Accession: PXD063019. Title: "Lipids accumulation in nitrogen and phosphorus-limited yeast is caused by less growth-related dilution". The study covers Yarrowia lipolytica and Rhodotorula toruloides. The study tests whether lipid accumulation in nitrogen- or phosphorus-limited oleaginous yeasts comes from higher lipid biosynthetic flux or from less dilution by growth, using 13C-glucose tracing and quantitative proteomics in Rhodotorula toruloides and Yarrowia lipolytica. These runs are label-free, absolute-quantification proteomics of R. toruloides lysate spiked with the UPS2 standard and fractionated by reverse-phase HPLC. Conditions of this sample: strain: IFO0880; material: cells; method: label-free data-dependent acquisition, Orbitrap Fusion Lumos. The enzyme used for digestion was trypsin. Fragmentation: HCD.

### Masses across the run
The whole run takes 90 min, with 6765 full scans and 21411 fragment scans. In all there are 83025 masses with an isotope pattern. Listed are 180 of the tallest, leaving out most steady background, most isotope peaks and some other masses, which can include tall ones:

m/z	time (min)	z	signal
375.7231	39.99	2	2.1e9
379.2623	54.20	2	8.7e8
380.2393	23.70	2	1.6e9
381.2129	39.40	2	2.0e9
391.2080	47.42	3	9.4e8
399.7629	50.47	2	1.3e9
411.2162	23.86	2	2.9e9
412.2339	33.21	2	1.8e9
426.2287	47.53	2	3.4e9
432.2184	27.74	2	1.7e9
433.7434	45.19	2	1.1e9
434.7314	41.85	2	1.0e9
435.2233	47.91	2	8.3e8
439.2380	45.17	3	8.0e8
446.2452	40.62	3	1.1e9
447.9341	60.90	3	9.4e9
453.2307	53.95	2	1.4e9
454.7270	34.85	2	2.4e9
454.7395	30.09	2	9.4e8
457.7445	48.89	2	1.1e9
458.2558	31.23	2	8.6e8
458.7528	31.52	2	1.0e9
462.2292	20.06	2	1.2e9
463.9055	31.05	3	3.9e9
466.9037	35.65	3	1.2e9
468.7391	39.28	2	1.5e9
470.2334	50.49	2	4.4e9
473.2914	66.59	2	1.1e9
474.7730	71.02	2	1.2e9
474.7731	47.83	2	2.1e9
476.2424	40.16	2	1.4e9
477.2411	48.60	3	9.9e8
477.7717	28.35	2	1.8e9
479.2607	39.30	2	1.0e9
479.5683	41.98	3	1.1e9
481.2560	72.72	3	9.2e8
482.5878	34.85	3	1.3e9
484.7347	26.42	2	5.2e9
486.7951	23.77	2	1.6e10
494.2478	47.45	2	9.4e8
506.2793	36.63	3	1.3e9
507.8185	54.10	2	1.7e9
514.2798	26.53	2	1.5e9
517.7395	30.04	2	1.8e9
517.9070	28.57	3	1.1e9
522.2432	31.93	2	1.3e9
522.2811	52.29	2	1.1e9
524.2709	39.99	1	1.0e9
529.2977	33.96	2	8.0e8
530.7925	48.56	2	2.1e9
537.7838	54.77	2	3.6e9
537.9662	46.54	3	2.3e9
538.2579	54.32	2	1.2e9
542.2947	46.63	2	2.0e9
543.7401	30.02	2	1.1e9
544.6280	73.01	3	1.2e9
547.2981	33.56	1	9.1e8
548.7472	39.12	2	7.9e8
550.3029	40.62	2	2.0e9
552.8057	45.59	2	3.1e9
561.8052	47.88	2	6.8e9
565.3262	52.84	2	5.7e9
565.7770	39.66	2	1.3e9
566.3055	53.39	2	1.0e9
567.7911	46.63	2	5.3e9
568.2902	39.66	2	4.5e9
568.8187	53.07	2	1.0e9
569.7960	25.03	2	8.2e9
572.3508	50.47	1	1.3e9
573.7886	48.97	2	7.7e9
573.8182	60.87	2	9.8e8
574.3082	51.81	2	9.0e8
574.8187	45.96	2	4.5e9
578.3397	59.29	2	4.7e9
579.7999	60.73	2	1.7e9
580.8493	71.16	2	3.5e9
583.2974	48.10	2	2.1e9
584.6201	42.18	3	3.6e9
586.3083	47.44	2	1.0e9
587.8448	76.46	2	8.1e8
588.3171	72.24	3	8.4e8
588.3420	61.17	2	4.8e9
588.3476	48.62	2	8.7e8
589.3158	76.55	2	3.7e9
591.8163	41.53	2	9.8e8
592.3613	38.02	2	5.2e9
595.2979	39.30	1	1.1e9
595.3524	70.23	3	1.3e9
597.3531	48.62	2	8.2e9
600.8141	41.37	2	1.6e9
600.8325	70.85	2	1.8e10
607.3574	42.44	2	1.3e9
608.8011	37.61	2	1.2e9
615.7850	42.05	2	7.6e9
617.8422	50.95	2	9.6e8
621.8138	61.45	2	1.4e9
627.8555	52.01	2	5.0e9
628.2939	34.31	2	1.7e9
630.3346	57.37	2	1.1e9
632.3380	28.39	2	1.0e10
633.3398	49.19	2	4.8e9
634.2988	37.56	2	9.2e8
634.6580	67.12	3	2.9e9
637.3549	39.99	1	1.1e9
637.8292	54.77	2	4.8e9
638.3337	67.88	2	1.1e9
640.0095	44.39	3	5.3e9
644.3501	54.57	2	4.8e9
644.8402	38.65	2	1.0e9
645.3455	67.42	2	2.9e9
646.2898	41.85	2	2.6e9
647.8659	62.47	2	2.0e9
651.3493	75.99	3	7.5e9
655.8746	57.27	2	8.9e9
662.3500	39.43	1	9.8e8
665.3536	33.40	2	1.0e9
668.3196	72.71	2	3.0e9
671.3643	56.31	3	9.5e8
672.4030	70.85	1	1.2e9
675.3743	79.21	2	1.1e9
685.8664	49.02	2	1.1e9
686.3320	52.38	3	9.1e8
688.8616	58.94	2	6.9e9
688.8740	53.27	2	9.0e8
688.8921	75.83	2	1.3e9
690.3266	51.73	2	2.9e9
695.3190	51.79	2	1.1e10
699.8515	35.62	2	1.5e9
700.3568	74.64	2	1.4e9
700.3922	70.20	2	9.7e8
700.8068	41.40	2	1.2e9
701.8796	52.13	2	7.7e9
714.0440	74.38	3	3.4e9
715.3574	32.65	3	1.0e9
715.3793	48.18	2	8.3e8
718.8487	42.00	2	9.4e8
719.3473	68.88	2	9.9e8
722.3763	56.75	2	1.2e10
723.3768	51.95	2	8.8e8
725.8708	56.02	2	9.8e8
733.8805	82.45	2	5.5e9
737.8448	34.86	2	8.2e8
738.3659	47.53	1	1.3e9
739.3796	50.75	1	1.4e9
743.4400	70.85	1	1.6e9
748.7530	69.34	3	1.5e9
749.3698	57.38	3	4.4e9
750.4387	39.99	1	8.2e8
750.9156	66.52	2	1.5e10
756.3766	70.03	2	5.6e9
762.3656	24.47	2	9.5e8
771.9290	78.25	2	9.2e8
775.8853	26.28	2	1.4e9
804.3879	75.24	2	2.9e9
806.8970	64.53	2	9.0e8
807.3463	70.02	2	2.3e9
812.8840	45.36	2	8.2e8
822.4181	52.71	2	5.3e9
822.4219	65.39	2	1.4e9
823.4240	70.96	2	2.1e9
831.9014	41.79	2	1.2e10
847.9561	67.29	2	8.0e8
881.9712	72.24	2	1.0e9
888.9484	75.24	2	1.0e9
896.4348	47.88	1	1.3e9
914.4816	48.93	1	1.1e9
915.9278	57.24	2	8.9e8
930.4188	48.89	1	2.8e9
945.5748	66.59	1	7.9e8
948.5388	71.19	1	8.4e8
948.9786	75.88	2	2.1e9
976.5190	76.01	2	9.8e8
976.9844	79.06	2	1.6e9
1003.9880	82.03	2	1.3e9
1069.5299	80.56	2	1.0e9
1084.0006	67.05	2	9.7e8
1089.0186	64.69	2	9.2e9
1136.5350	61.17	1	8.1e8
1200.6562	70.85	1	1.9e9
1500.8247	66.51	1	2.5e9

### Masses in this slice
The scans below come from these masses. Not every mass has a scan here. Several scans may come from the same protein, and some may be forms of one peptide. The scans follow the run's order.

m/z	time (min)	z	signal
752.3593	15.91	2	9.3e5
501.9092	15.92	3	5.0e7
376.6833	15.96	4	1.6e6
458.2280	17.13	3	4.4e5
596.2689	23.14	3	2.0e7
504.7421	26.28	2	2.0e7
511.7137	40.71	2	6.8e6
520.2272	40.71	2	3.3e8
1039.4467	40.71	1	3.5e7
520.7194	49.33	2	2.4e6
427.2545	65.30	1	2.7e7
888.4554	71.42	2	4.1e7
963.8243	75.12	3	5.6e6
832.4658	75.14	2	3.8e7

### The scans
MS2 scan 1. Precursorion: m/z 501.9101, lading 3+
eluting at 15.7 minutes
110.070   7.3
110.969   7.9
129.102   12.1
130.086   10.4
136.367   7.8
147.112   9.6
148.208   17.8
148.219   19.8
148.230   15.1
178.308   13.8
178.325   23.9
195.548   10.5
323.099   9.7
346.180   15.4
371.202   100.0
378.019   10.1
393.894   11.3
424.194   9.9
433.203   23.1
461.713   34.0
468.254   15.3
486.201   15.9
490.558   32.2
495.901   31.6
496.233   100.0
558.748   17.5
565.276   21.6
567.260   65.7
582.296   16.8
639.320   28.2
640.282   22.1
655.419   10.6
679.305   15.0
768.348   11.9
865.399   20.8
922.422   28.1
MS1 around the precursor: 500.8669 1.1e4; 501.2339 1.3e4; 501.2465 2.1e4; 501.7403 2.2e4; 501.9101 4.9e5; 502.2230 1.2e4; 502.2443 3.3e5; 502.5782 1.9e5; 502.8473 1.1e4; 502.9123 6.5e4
What it could be:
1. RVDPNGPQHQC[Nethylmaleimide]K (prob. 99%)
Protein: Phosphatase PHOSPHO-type (AAT19DRAFT_13492, A0A2T0AEN9)
Peak annotations: 371.202: b3; 496.233: p-NH3+++; 567.260: y9++; 461.713: y7++; 495.901: p-H2O+++; 639.320: b6; 922.422: y7; 433.203: y6++; 640.282: y4; 565.276: b10++; 865.399: y6; 558.748: y9-NH3++; 582.296: b5; 486.201: y3-NH3; 468.254: b4; 679.305: b11++; 129.102: y1-H2O; 768.348: y5; 130.086: y1-NH3; 147.112: y1; 110.070: imm. H

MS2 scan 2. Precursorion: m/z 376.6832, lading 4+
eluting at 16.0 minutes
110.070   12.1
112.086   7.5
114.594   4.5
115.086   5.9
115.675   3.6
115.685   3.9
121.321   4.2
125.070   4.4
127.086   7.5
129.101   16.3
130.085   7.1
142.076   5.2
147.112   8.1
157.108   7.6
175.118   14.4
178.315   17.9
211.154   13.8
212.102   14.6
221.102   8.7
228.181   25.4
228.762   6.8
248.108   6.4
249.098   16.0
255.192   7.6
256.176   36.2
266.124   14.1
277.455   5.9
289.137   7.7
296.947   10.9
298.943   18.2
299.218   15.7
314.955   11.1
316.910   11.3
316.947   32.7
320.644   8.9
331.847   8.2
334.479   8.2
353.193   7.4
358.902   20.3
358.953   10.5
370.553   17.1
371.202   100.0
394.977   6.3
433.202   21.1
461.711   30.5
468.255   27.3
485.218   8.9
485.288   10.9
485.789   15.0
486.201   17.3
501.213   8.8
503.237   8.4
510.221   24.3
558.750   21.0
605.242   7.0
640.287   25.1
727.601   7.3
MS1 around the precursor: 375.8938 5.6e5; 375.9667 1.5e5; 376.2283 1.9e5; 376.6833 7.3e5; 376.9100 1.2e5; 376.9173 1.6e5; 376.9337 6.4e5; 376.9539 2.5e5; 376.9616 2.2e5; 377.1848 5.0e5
Same neutral mass as scan 1, at another charge and at about the same time. Shared peaks include scan 1's b3, b4, y1, y4, y6++ and y7++.
What it could be:
1. RVDPNGPQHQC[Nethylmaleimide]K (prob. 99%)
Protein: Phosphatase PHOSPHO-type (AAT19DRAFT_13492, A0A2T0AEN9)
Peak annotations: 371.202: b3; 256.176: b2; 461.711: y7++; 468.255: b4; 228.181: a2; 640.287: y4; 510.221: y8-NH3++; 433.202: y6++; 558.750: y9-NH3++; 486.201: y3-NH3; 129.101: y1-H2O; 212.102: int. PN; 266.124: int. QH; 110.070: imm. H; 320.644: y4++; 485.218: y3-H2O; 147.112: y1; 289.137: y6+++; 112.086: imm. R-NH3; 353.193: b3-H2O; 130.085: y1-NH3

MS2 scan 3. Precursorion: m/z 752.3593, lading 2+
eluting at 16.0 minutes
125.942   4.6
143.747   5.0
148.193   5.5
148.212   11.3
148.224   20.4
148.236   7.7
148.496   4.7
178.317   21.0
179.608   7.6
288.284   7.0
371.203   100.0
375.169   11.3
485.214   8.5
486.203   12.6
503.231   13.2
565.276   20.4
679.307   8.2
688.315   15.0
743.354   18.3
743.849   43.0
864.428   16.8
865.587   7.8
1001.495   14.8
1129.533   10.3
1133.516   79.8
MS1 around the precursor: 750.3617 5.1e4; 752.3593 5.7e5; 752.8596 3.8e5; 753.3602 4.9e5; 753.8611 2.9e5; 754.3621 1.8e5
The same neutral mass as scan 1, in a different charge state and at about the same time. Recurring here: that scan's b3, b10++ and b11++.
What it could be:
1. RVDPNGPQHQC[Nethylmaleimide]K (prob. 90%)
Protein: Phosphatase PHOSPHO-type (AAT19DRAFT_13492, A0A2T0AEN9)
Peak annotations: 371.203: b3; 1133.516: y9; 743.849: p-NH3++; 565.276: b10++; 743.354: p-H2O++; 864.428: b8; 1001.495: b9; 503.231: y3; 486.203: y3-NH3; 375.169: y2; 1129.533: b10; 485.214: y3-H2O; 679.307: b11++

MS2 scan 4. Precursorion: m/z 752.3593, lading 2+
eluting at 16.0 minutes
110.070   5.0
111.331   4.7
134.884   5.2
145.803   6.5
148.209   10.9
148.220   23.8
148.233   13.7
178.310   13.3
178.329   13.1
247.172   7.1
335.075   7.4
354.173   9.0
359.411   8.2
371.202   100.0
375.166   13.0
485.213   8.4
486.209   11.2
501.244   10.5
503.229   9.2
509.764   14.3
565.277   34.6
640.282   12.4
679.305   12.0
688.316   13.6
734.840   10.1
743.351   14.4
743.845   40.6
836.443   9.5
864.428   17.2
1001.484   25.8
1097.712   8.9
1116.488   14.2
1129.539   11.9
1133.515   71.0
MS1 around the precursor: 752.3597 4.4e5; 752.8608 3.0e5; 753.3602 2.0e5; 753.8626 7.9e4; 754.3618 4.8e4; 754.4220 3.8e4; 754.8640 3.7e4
Same precursor as scan 3 and at about the same time. The peaks in common include that scan's b8, b9, b10, b10++, b11++, y2, y3 and y9.
What it could be:
1. RVDPNGPQHQC[Nethylmaleimide]K (prob. 90%)
Protein: Phosphatase PHOSPHO-type (AAT19DRAFT_13492, A0A2T0AEN9)
Peak annotations: 371.202: b3; 1133.515: y9; 743.845: p-NH3++; 565.277: b10++; 1001.484: b9; 864.428: b8; 743.351: p-H2O++; 1116.488: y9-NH3; 375.166: y2; 640.282: y4; 679.305: b11++; 1129.539: b10; 486.209: y3-NH3; 501.244: b9++; 503.229: y3; 354.173: b3-NH3; 485.213: y3-H2O; 110.070: imm. H

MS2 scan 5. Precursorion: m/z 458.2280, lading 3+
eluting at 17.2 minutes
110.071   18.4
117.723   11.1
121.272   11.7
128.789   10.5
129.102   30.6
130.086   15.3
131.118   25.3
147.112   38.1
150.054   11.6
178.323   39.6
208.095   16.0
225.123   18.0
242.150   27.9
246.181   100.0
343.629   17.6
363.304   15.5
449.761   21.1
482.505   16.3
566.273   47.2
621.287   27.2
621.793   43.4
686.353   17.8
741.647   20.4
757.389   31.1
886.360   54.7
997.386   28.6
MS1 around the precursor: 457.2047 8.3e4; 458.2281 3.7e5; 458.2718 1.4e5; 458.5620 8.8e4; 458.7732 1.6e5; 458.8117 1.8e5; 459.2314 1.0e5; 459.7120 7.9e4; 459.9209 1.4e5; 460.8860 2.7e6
What it could be:
1. LQDSTAAHTSDVK (prob. 90%)
Protein: Phosphatase PHOSPHO-type (AAT19DRAFT_13492, A0A2T0AEN9)
Peak annotations: 246.181: y2; 566.273: y11++; 621.793: y12-NH3++; 147.112: y1; 757.389: y7; 129.102: y1-H2O; 242.150: b2; 621.287: y12-H2O++; 110.071: imm. H; 225.123: b2-NH3; 686.353: y6; 130.086: y1-NH3

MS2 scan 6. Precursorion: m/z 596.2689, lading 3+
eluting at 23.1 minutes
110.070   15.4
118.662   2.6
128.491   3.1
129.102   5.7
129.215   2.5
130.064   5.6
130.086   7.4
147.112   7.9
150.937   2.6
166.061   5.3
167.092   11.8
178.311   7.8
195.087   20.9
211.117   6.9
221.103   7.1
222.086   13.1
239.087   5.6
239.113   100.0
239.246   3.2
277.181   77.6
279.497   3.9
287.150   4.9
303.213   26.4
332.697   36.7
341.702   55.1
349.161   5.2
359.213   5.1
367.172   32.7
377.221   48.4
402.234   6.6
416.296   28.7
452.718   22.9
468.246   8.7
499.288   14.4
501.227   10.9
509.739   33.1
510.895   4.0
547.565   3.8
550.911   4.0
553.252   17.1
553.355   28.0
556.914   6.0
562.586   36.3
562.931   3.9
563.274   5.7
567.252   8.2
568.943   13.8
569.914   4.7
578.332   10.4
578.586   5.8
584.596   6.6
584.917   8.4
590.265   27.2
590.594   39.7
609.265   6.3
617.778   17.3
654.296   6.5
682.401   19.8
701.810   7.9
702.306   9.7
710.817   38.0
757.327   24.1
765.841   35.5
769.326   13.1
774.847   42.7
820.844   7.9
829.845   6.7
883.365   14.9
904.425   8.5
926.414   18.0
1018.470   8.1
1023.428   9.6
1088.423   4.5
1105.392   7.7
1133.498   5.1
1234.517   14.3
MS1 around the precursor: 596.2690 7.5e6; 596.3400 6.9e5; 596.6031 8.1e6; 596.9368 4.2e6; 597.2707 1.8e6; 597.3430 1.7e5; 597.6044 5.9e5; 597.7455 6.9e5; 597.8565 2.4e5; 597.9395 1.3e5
What it could be:
1. THQWTDNC[Trioxidation]AEHLRK (prob. 90%)
Protein: Phosphatase PHOSPHO-type (AAT19DRAFT_13492, A0A2T0AEN9)
Peak annotations: 239.113: b2; 277.181: y4++; 341.702: y5++; 377.221: y6++; 774.847: y12++; 590.594: p-NH3+++; 710.817: y11++; 332.697: y5-H2O++; 562.586: y13+++; 765.841: y12-H2O++; 509.739: y8++; 367.172: b3; 416.296: y3; 553.355: y4; 590.265: p-H2O+++; 303.213: y2; 452.718: y7++; 682.401: y5; 617.778: y10++; 553.252: b4; 110.070: imm. H; 883.365: b7; 769.326: b6; 501.227: y8-NH3++; 702.306: y11-NH3++; 904.425: y7; 567.252: y9++; 1018.470: y8; 147.112: y1; 701.810: y11-H2O++; 820.844: b13++; 1105.392: b9; 130.086: y1-NH3; 221.103: b2-H2O; 211.117: a2; 654.296: b5; 609.265: y10-NH3++; 129.102: y1-H2O; 349.161: b3-H2O; 1133.498: y9

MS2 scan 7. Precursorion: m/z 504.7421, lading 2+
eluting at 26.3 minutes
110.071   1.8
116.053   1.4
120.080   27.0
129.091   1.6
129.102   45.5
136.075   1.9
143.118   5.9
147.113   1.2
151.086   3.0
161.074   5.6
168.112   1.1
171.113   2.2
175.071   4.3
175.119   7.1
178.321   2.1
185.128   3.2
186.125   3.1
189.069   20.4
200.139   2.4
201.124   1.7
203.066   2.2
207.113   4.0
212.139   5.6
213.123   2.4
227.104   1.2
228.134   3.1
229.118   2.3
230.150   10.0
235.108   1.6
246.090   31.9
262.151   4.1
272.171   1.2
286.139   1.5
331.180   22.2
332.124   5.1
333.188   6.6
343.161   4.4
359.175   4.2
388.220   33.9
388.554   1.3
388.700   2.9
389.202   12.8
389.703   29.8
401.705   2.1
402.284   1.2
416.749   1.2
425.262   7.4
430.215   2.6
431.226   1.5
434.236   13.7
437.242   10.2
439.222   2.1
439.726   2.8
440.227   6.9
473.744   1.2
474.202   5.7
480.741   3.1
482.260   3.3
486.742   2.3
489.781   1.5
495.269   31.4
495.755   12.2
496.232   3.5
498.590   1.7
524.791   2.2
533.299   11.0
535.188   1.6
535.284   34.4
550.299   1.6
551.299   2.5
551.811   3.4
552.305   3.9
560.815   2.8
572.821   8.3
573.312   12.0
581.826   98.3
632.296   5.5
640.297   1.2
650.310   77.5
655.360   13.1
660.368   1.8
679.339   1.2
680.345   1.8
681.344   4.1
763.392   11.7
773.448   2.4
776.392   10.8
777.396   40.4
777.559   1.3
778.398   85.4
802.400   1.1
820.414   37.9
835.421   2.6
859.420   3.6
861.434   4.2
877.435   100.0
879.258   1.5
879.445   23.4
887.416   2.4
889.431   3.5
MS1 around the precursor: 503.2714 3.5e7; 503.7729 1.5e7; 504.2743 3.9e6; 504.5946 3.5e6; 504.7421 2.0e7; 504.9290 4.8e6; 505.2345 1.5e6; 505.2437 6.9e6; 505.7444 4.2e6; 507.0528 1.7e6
What it could be:
1. MGGLDTTASR (prob. 99%)
Protein: Protein phosphatase 2C (PP2C)-like domain-containing protein (FGENESH: predicted gene_16.19, A0A0K3CR00)
Peak annotations: 877.435: y9; 650.310: y6; 820.414: y8; 535.284: y5; 246.090: b3; 331.180: a4; 189.069: b2; 434.236: y4; 763.392: y7; 175.119: y1; 333.188: y3; 474.202: b5; 161.074: a2; 632.296: y6-H2O; 343.161: int. GGLD; 359.175: b4; 262.151: y2; 859.420: y9-H2O; 496.232: p-NH3++; 228.134: int. GGL; 430.215: y9-H2O++; 439.222: y9++; 401.705: y8-H2O++; 286.139: int. GLD; 802.400: y8-H2O

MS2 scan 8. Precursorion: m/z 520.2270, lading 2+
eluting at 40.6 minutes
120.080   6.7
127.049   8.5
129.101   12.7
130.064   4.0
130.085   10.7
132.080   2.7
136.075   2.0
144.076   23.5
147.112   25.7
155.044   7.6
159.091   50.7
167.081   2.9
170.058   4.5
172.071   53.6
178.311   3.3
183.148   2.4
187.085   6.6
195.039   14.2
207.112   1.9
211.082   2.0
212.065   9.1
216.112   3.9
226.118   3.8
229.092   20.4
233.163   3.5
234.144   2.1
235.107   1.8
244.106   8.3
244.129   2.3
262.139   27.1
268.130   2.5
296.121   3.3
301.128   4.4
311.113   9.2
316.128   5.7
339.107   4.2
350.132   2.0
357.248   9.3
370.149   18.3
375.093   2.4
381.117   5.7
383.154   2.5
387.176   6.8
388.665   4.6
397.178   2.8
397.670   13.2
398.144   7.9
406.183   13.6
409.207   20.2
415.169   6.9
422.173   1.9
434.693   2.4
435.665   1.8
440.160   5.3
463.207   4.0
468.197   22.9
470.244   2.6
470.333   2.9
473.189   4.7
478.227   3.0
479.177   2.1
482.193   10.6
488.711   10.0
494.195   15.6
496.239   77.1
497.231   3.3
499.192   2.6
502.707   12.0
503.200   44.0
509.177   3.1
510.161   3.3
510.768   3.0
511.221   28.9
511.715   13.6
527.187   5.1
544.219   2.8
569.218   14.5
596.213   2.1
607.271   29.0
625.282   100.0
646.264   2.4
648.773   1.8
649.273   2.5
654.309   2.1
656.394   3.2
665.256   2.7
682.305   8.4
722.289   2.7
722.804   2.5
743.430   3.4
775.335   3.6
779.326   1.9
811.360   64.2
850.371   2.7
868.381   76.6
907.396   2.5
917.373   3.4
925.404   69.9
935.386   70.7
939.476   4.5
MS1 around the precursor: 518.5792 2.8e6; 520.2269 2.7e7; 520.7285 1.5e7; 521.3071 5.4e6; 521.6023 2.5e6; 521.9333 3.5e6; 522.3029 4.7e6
What it could be:
1. NGGWESFDK (prob. 99%)
Protein: Phosphatase PHOSPHO-type (AAT19DRAFT_13492, A0A2T0AEN9)
Peak annotations: 625.282: y5; 496.239: y4; 868.381: y7; 925.404: y8; 811.360: y6; 172.071: b2; 159.091: imm. W; 607.271: y5-H2O; 511.221: p-H2O++; 262.139: y2; 147.112: y1; 144.076: a2; 229.092: b3; 409.207: y3; 511.715: p-NH3++; 406.183: y6++; 397.670: y6-NH3++; 129.101: y1-H2O; 130.085: y1-NH3; 212.065: b3-NH3; 244.106: int. GW; 398.144: b4-NH3; 155.044: b2-NH3; 415.169: b4; 387.176: a4; 120.080: imm. F; 316.128: int. WE; 527.187: b5-NH3; 301.128: int. GGW; 463.207: y8++; 216.112: int. GW-CO; 478.227: y4-H2O; 544.219: b5; 397.178: y6-H2O++; 850.371: y7-H2O; 907.396: y8-H2O; 434.693: y7++; 244.129: y2-H2O; 479.177: int. ESFD; 211.082: b3-H2O; 350.132: int. SFD; 207.112: int. SF-CO; 235.107: int. SF

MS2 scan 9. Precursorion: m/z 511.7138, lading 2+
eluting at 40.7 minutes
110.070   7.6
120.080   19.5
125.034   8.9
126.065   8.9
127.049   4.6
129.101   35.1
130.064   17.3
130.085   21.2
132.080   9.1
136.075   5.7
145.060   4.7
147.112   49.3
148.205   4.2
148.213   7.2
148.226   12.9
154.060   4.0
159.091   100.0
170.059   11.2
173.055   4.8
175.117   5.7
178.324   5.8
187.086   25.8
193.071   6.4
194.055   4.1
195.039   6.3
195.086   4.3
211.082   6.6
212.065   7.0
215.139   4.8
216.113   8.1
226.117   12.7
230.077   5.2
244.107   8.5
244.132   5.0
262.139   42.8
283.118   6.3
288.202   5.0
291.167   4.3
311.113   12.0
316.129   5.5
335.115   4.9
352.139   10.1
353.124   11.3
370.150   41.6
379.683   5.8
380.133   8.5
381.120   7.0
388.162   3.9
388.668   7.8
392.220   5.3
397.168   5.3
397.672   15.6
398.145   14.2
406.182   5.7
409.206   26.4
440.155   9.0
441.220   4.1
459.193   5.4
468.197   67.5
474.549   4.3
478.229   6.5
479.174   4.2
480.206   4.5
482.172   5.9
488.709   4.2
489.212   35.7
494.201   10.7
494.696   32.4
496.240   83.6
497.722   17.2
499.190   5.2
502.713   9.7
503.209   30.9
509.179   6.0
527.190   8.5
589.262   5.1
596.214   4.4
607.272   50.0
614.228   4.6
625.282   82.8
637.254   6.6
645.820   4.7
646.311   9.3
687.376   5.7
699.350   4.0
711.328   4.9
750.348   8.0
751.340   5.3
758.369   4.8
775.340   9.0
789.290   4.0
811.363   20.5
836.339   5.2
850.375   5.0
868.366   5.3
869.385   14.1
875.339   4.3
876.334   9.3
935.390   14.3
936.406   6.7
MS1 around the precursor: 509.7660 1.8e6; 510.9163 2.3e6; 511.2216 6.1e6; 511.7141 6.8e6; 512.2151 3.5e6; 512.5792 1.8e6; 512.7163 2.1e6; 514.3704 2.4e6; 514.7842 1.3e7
Compared with scan 8, this peptide measures about 17.03 Da lighter. The peaks in common include scan 8's y1, y2, y3, y4, y5, y6 and y6++. Moved by the same mass: scan 8's b3 to 212.065, b4 to 398.145, b5 to 527.190.
What it could be:
1. N[Ammonia-loss]GGWESFDK (prob. 75%)
Protein: Phosphatase PHOSPHO-type (AAT19DRAFT_13492, A0A2T0AEN9), if the peptide is right
Peak annotations: 159.091: imm. W; 496.240: y4; 625.282: y5; 607.272: y5-H2O; 147.112: y1; 262.139: y2; 370.150: a4; 129.101: y1-H2O; 503.209: p-NH3++; 409.206: y3; 130.085: y1-NH3; 811.363: y6; 120.080: imm. F; 397.672: y6-NH3++; 398.145: b4; 502.713: p-H2O++; 527.190: b5; 380.133: b4-H2O; 244.107: int. GW; 216.113: int. GW-CO; 381.120: b4-NH3; 212.065: b3; 478.229: y4-H2O; 195.039: b3-NH3; 509.179: b5-H2O; 406.182: y6++; 316.129: int. WE; 499.190: a5; 850.375: y7-H2O; 244.132: y2-H2O; 614.228: b6; 127.049: a2; 596.214: b6-H2O; 479.174: int. ESFD; 194.055: b3-H2O

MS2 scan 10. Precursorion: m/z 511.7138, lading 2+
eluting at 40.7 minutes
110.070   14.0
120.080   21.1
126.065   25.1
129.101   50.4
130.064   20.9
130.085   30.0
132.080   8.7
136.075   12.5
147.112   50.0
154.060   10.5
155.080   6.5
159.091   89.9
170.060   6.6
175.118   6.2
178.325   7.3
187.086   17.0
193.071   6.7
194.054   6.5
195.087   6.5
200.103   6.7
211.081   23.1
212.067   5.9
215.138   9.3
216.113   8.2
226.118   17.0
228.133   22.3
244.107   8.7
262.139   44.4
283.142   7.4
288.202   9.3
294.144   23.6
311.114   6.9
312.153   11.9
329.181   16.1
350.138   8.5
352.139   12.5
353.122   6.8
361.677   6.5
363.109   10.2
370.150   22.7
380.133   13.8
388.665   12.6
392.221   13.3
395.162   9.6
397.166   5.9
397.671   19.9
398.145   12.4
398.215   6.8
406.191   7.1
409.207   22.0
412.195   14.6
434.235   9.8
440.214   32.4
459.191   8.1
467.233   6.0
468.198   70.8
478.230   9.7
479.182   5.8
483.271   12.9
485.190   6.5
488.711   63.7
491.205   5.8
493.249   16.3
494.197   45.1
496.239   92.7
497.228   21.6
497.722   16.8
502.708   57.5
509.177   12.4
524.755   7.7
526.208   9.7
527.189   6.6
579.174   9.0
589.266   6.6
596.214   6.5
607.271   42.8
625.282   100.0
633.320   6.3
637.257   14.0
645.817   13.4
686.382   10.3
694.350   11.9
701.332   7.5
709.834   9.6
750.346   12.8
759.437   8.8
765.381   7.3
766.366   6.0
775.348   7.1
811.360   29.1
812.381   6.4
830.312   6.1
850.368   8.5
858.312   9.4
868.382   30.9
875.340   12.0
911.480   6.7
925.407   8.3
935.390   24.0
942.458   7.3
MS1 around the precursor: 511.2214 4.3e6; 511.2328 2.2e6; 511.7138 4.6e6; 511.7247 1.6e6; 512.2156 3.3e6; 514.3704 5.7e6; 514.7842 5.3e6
Relative to scan 8, this peptide measures about 17.03 Da lighter. The peaks in common include scan 8's y1, y2, y3, y4, y5, y6, y7 and y8. Shifted by that mass: scan 8's b3 to 212.067, b4 to 398.145, b5 to 527.189.
What it could be:
1. N[Ammonia-loss]GGWESFDK (prob. 90%)
Protein: Phosphatase PHOSPHO-type (AAT19DRAFT_13492, A0A2T0AEN9)
Peak annotations: 625.282: y5; 496.239: y4; 159.091: imm. W; 502.708: p-H2O++; 129.101: y1-H2O; 147.112: y1; 262.139: y2; 607.271: y5-H2O; 868.382: y7; 130.085: y1-NH3; 811.360: y6; 370.150: a4; 409.207: y3; 120.080: imm. F; 397.671: y6-NH3++; 380.133: b4-H2O; 509.177: b5-H2O; 398.145: b4; 478.230: y4-H2O; 244.107: int. GW; 850.368: y7-H2O; 925.407: y8; 216.113: int. GW-CO; 527.189: b5; 194.054: b3-H2O; 596.214: b6-H2O; 212.067: b3

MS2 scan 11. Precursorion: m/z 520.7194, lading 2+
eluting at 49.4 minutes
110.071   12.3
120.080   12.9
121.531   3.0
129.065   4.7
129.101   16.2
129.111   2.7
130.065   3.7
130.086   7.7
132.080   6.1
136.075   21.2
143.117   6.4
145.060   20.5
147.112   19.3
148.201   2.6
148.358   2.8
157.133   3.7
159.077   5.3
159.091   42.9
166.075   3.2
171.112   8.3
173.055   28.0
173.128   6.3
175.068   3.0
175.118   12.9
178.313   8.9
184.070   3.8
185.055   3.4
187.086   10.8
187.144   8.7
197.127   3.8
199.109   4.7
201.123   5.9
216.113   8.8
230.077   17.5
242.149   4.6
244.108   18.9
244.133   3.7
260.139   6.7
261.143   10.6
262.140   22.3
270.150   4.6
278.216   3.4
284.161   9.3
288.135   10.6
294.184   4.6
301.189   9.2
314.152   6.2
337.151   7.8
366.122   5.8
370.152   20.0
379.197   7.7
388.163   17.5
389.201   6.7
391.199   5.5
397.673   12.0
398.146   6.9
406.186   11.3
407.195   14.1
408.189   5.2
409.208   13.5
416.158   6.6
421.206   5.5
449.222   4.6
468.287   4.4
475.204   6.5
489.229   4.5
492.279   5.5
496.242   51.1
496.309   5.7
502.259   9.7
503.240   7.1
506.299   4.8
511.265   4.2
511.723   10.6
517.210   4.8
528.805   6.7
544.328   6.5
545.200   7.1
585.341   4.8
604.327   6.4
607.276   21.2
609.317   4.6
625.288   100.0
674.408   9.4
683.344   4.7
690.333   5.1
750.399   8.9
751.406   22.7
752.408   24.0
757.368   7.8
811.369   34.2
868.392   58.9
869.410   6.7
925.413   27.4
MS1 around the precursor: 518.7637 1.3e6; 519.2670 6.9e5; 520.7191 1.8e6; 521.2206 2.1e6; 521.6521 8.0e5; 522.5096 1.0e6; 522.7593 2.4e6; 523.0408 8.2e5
Relative to scan 8, this peptide measures about 0.98 Da heavier. Shared peaks include that scan's y2, y3, y4, y5, y6, y6++, y7 and y8. Shifted by that mass: scan 8's b2 to 173.055, b3 to 230.077, b4 to 416.158, b5 to 545.200.
What it could be:
1. N[Deamidated]GGWESFDK (prob. 99%)
Protein: Phosphatase PHOSPHO-type (AAT19DRAFT_13492, A0A2T0AEN9)
Peak annotations: 625.288: y5; 868.392: y7; 496.242: y4; 159.091: imm. W; 811.369: y6; 173.055: b2; 925.413: y8; 262.140: y2; 607.276: y5-H2O; 145.060: a2; 147.112: y1; 244.108: int. GW; 388.163: a4; 230.077: b3; 129.101: y1-H2O; 409.208: y3; 120.080: imm. F; 397.673: y6-NH3++; 406.186: y6++; 511.723: p-H2O++; 216.113: int. GW-CO; 130.086: y1-NH3; 545.200: b5; 398.146: b4-H2O; 416.158: b4; 391.199: y3-H2O; 244.133: y2-H2O

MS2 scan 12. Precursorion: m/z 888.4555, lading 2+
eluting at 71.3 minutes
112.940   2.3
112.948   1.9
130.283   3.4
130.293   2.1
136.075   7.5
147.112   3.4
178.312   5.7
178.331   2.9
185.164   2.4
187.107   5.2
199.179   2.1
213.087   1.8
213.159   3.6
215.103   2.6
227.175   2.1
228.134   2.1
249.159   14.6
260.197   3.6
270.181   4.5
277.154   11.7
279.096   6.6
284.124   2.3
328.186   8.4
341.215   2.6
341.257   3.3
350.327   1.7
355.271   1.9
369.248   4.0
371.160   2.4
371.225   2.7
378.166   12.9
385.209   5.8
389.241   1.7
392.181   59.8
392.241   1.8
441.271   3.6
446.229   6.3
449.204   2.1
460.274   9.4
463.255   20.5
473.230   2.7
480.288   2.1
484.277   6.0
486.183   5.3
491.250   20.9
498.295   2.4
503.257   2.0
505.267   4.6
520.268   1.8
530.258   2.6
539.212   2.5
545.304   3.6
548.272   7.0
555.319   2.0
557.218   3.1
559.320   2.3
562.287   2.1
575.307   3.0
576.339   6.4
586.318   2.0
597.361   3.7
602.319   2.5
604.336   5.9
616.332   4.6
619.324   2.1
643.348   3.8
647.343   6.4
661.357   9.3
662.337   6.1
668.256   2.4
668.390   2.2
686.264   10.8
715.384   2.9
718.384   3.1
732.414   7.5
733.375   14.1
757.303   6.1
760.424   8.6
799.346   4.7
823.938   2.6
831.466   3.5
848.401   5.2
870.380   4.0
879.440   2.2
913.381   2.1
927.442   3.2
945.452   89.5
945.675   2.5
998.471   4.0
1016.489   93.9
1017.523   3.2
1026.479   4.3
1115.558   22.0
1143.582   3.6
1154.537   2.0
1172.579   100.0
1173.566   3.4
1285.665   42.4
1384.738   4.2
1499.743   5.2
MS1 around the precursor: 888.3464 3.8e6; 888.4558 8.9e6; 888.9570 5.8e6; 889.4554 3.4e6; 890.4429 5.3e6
What it could be:
1. LYDVLGVAPDASDAEIK (prob. 99%)
Protein: BY PROTMAP: gi|472585594|gb|EMS23145.1| protein of heat shock protein DnaJ family [Rhodosporidium toruloides NP11] gi|647400722|emb|CDR46432.1| RHTO0S12e04390g1_1 [Rhodosporidium toruloides] (FGENESH: predicted gene_14.86, A0A0K3CQC0)
Peak annotations: 1172.579: y12; 1016.489: y10; 945.452: y9; 392.181: b3; 1285.665: y13; 1115.558: y11; 491.250: b4; 463.255: a4; 249.159: a2; 733.375: y7; 378.166: int. YDV; 277.154: b2; 460.274: y4; 661.357: b6; 760.424: b7; 328.186: int. DVL; 136.075: imm. Y; 279.096: int. YD; 576.339: a5; 662.337: y6; 604.336: b5; 385.209: int. DVLG; 486.183: int. PDASD; 187.107: int. DV-CO; 848.401: y8; 1499.743: y15; 270.181: int. VLG; 1384.738: y14; 369.248: int. VLGV; 998.471: y10-H2O; 260.197: y2; 213.159: int. VL; 831.466: b8; 147.112: y1; 927.442: y9-H2O; 557.218: int. PDASDA; 575.307: y5; 371.225: y3-H2O; 473.230: y9++; 215.103: int. DV; 185.164: int. VL-CO; 284.124: int. APD; 879.440: p-H2O++; 228.134: int. GVA; 586.318: b5-H2O; 213.087: int. PD; 389.241: y3

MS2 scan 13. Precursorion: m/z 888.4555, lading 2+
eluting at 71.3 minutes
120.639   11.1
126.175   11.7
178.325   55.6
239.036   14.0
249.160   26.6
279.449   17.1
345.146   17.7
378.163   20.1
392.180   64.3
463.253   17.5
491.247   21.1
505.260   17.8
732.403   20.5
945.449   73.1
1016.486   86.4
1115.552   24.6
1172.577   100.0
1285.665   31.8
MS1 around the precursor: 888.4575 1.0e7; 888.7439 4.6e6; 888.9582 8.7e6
Same precursor as scan 12 and at about the same time. Shared peaks include scan 12's b3, b4, y9, y10, y11, y12 and y13.
What it could be:
1. LYDVLGVAPDASDAEIK (prob. 90%)
Protein: BY PROTMAP: gi|472585594|gb|EMS23145.1| protein of heat shock protein DnaJ family [Rhodosporidium toruloides NP11] gi|647400722|emb|CDR46432.1| RHTO0S12e04390g1_1 [Rhodosporidium toruloides] (FGENESH: predicted gene_14.86, A0A0K3CQC0)
Peak annotations: 1172.577: y12; 1016.486: y10; 945.449: y9; 392.180: b3; 1285.665: y13; 249.160: a2; 1115.552: y11; 491.247: b4; 378.163: int. YDV; 463.253: a4

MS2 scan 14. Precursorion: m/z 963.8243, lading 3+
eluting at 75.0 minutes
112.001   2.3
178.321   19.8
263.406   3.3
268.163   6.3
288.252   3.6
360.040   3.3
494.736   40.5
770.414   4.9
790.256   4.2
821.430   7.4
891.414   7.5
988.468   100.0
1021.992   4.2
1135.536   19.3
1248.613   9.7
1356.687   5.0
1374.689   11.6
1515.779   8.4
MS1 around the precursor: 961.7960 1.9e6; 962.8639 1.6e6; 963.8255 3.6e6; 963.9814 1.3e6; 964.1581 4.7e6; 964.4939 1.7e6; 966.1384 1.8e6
What it could be:
1. YAHLSVVSTVSTEPVALFPPSSSSPSSR (prob. 60%)
Protein: BY PROTMAP: gi|472585609|gb|EMS23160.1| regulatory protein Ral2 [Rhodosporidium toruloides NP11] gi|647400705|emb|CDR46396.1| RHTO0S12e04038g1_1 [Rhodosporidium toruloides] (FGENESH: predicted gene_14.99, A0A0K3CNW6), if the peptide is right
Peak annotations: 988.468: y10; 494.736: y10++; 1135.536: y11; 1374.689: b13; 1248.613: y12; 1515.779: y15; 891.414: y9; 821.430: b16++; 268.163: int. PVA; 1356.687: b13-H2O; 770.414: b7

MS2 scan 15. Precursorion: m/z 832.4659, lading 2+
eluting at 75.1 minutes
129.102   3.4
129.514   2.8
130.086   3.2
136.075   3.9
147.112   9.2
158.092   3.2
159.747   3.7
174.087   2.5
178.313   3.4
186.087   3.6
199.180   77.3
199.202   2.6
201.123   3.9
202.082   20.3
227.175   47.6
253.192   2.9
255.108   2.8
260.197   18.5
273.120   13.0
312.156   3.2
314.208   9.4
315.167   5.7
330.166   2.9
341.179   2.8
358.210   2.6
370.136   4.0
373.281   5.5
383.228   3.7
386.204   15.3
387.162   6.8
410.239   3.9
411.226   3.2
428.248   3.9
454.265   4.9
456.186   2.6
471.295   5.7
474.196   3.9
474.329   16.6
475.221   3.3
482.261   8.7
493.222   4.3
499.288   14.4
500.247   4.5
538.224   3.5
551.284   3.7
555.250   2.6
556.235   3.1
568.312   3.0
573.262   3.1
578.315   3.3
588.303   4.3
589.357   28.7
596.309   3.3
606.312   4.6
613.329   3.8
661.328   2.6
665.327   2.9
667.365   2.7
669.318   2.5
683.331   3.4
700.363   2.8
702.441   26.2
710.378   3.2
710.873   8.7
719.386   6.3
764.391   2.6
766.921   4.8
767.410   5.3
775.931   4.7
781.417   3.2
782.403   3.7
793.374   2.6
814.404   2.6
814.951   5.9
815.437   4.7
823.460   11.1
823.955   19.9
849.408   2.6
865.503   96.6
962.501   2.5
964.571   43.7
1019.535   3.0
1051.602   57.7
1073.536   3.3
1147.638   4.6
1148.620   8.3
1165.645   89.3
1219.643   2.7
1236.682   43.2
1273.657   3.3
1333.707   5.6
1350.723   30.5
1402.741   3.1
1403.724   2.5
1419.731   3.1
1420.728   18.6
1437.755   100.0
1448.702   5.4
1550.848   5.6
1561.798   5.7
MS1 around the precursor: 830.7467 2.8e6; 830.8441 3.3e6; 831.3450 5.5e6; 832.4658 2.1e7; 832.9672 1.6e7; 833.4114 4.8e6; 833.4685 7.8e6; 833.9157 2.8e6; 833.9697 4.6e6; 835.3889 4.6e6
What it could be:
1. ILSNANSVYIDTILK (prob. 99%)
Protein: Phosphatase PHOSPHO-type (AAT19DRAFT_13492, A0A2T0AEN9)
Peak annotations: 1437.755: y13; 865.503: y7; 1165.645: y10; 199.180: a2; 1051.602: y9; 227.175: b2; 964.571: y8; 1236.682: y11; 1350.723: y12; 589.357: y5; 702.441: y6; 202.082: int. SN; 823.955: p-NH3++; 1420.728: y13-NH3; 260.197: y2; 474.329: y4; 386.204: int. LSNA; 499.288: b5; 273.120: int. SNA; 823.460: p-H2O++; 314.208: b3; 147.112: y1; 710.873: y13-NH3++; 482.261: b5-NH3; 1148.620: y10-NH3; 387.162: int. SNAN; 719.386: y13++; 471.295: a5; 315.167: int. LSN; 1333.707: y12-NH3; 1550.848: y14; 373.281: y3; 767.410: y14-NH3++; 766.921: y14-H2O++; 775.931: y14++; 1147.638: y10-H2O; 136.075: imm. Y; 201.123: int. LS; 410.239: b4-H2O; 428.248: b4; 613.329: b6; 782.403: b8-NH3; 186.087: int. NA; 683.331: b7-NH3; 129.102: y1-H2O; 596.309: b6-NH3; 1273.657: b12-H2O; 130.086: y1-NH3; 781.417: b8-H2O; 710.378: y13-H2O++; 411.226: b4-NH3; 158.092: int. NA-CO; 312.156: int. IDT-H2O; 330.166: int. IDT; 700.363: b7; 255.108: int. SNA-H2O; 1219.643: y11-NH3; 174.087: int. SN-CO; 962.501: b9

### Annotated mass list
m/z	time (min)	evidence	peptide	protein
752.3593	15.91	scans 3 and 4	RVDPNGPQHQC[Nethylmaleimide]K	Phosphatase PHOSPHO-type (A0A2T0AEN9)
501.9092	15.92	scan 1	RVDPNGPQHQC[Nethylmaleimide]K	Phosphatase PHOSPHO-type (A0A2T0AEN9)
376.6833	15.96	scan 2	RVDPNGPQHQC[Nethylmaleimide]K	Phosphatase PHOSPHO-type (A0A2T0AEN9)
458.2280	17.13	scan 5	LQDSTAAHTSDVK	Phosphatase PHOSPHO-type (A0A2T0AEN9)
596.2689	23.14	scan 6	THQWTDNC[Trioxidation]AEHLRK	Phosphatase PHOSPHO-type (A0A2T0AEN9)
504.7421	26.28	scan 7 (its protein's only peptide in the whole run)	MGGLDTTASR	Protein phosphatase 2C (PP2C)-like domain-containing protein (A0A0K3CR00) (rests on one peptide)
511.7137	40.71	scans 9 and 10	N[Ammonia-loss]GGWESFDK	Phosphatase PHOSPHO-type (A0A2T0AEN9)
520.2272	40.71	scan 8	NGGWESFDK	Phosphatase PHOSPHO-type (A0A2T0AEN9)
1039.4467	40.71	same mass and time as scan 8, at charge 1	NGGWESFDK	Phosphatase PHOSPHO-type (A0A2T0AEN9)
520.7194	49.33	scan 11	N[Deamidated]GGWESFDK	Phosphatase PHOSPHO-type (A0A2T0AEN9)
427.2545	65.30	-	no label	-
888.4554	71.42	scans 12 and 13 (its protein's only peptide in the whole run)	LYDVLGVAPDASDAEIK	BY PROTMAP: gi|472585594|gb|EMS23145.1| protein of heat shock protein DnaJ family [Rhodosporidium toruloides NP11] gi|647400722|emb|CDR46432.1| RHTO0S12e04390g1_1 [Rhodosporidium toruloides] (A0A0K3CQC0) (rests on one peptide)
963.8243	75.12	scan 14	YAHLSVVSTVSTEPVALFPPSSSSPSSR (uncertain)	BY PROTMAP: gi|472585609|gb|EMS23160.1| regulatory protein Ral2 [Rhodosporidium toruloides NP11] gi|647400705|emb|CDR46396.1| RHTO0S12e04038g1_1 [Rhodosporidium toruloides] (A0A0K3CNW6), if the peptide is right
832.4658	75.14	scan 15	ILSNANSVYIDTILK	Phosphatase PHOSPHO-type (A0A2T0AEN9)

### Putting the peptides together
- Scans 1, 2, 3, 4, 5, 6, 8, 10, 11 and 15: 5 peptides of Phosphatase PHOSPHO-type (AAT19DRAFT_13492, A0A2T0AEN9). These scans cover residues 45-58, 101-115, 144-155, 175-183 and 218-230 of its 250 residues. Scan 9 may belong here too.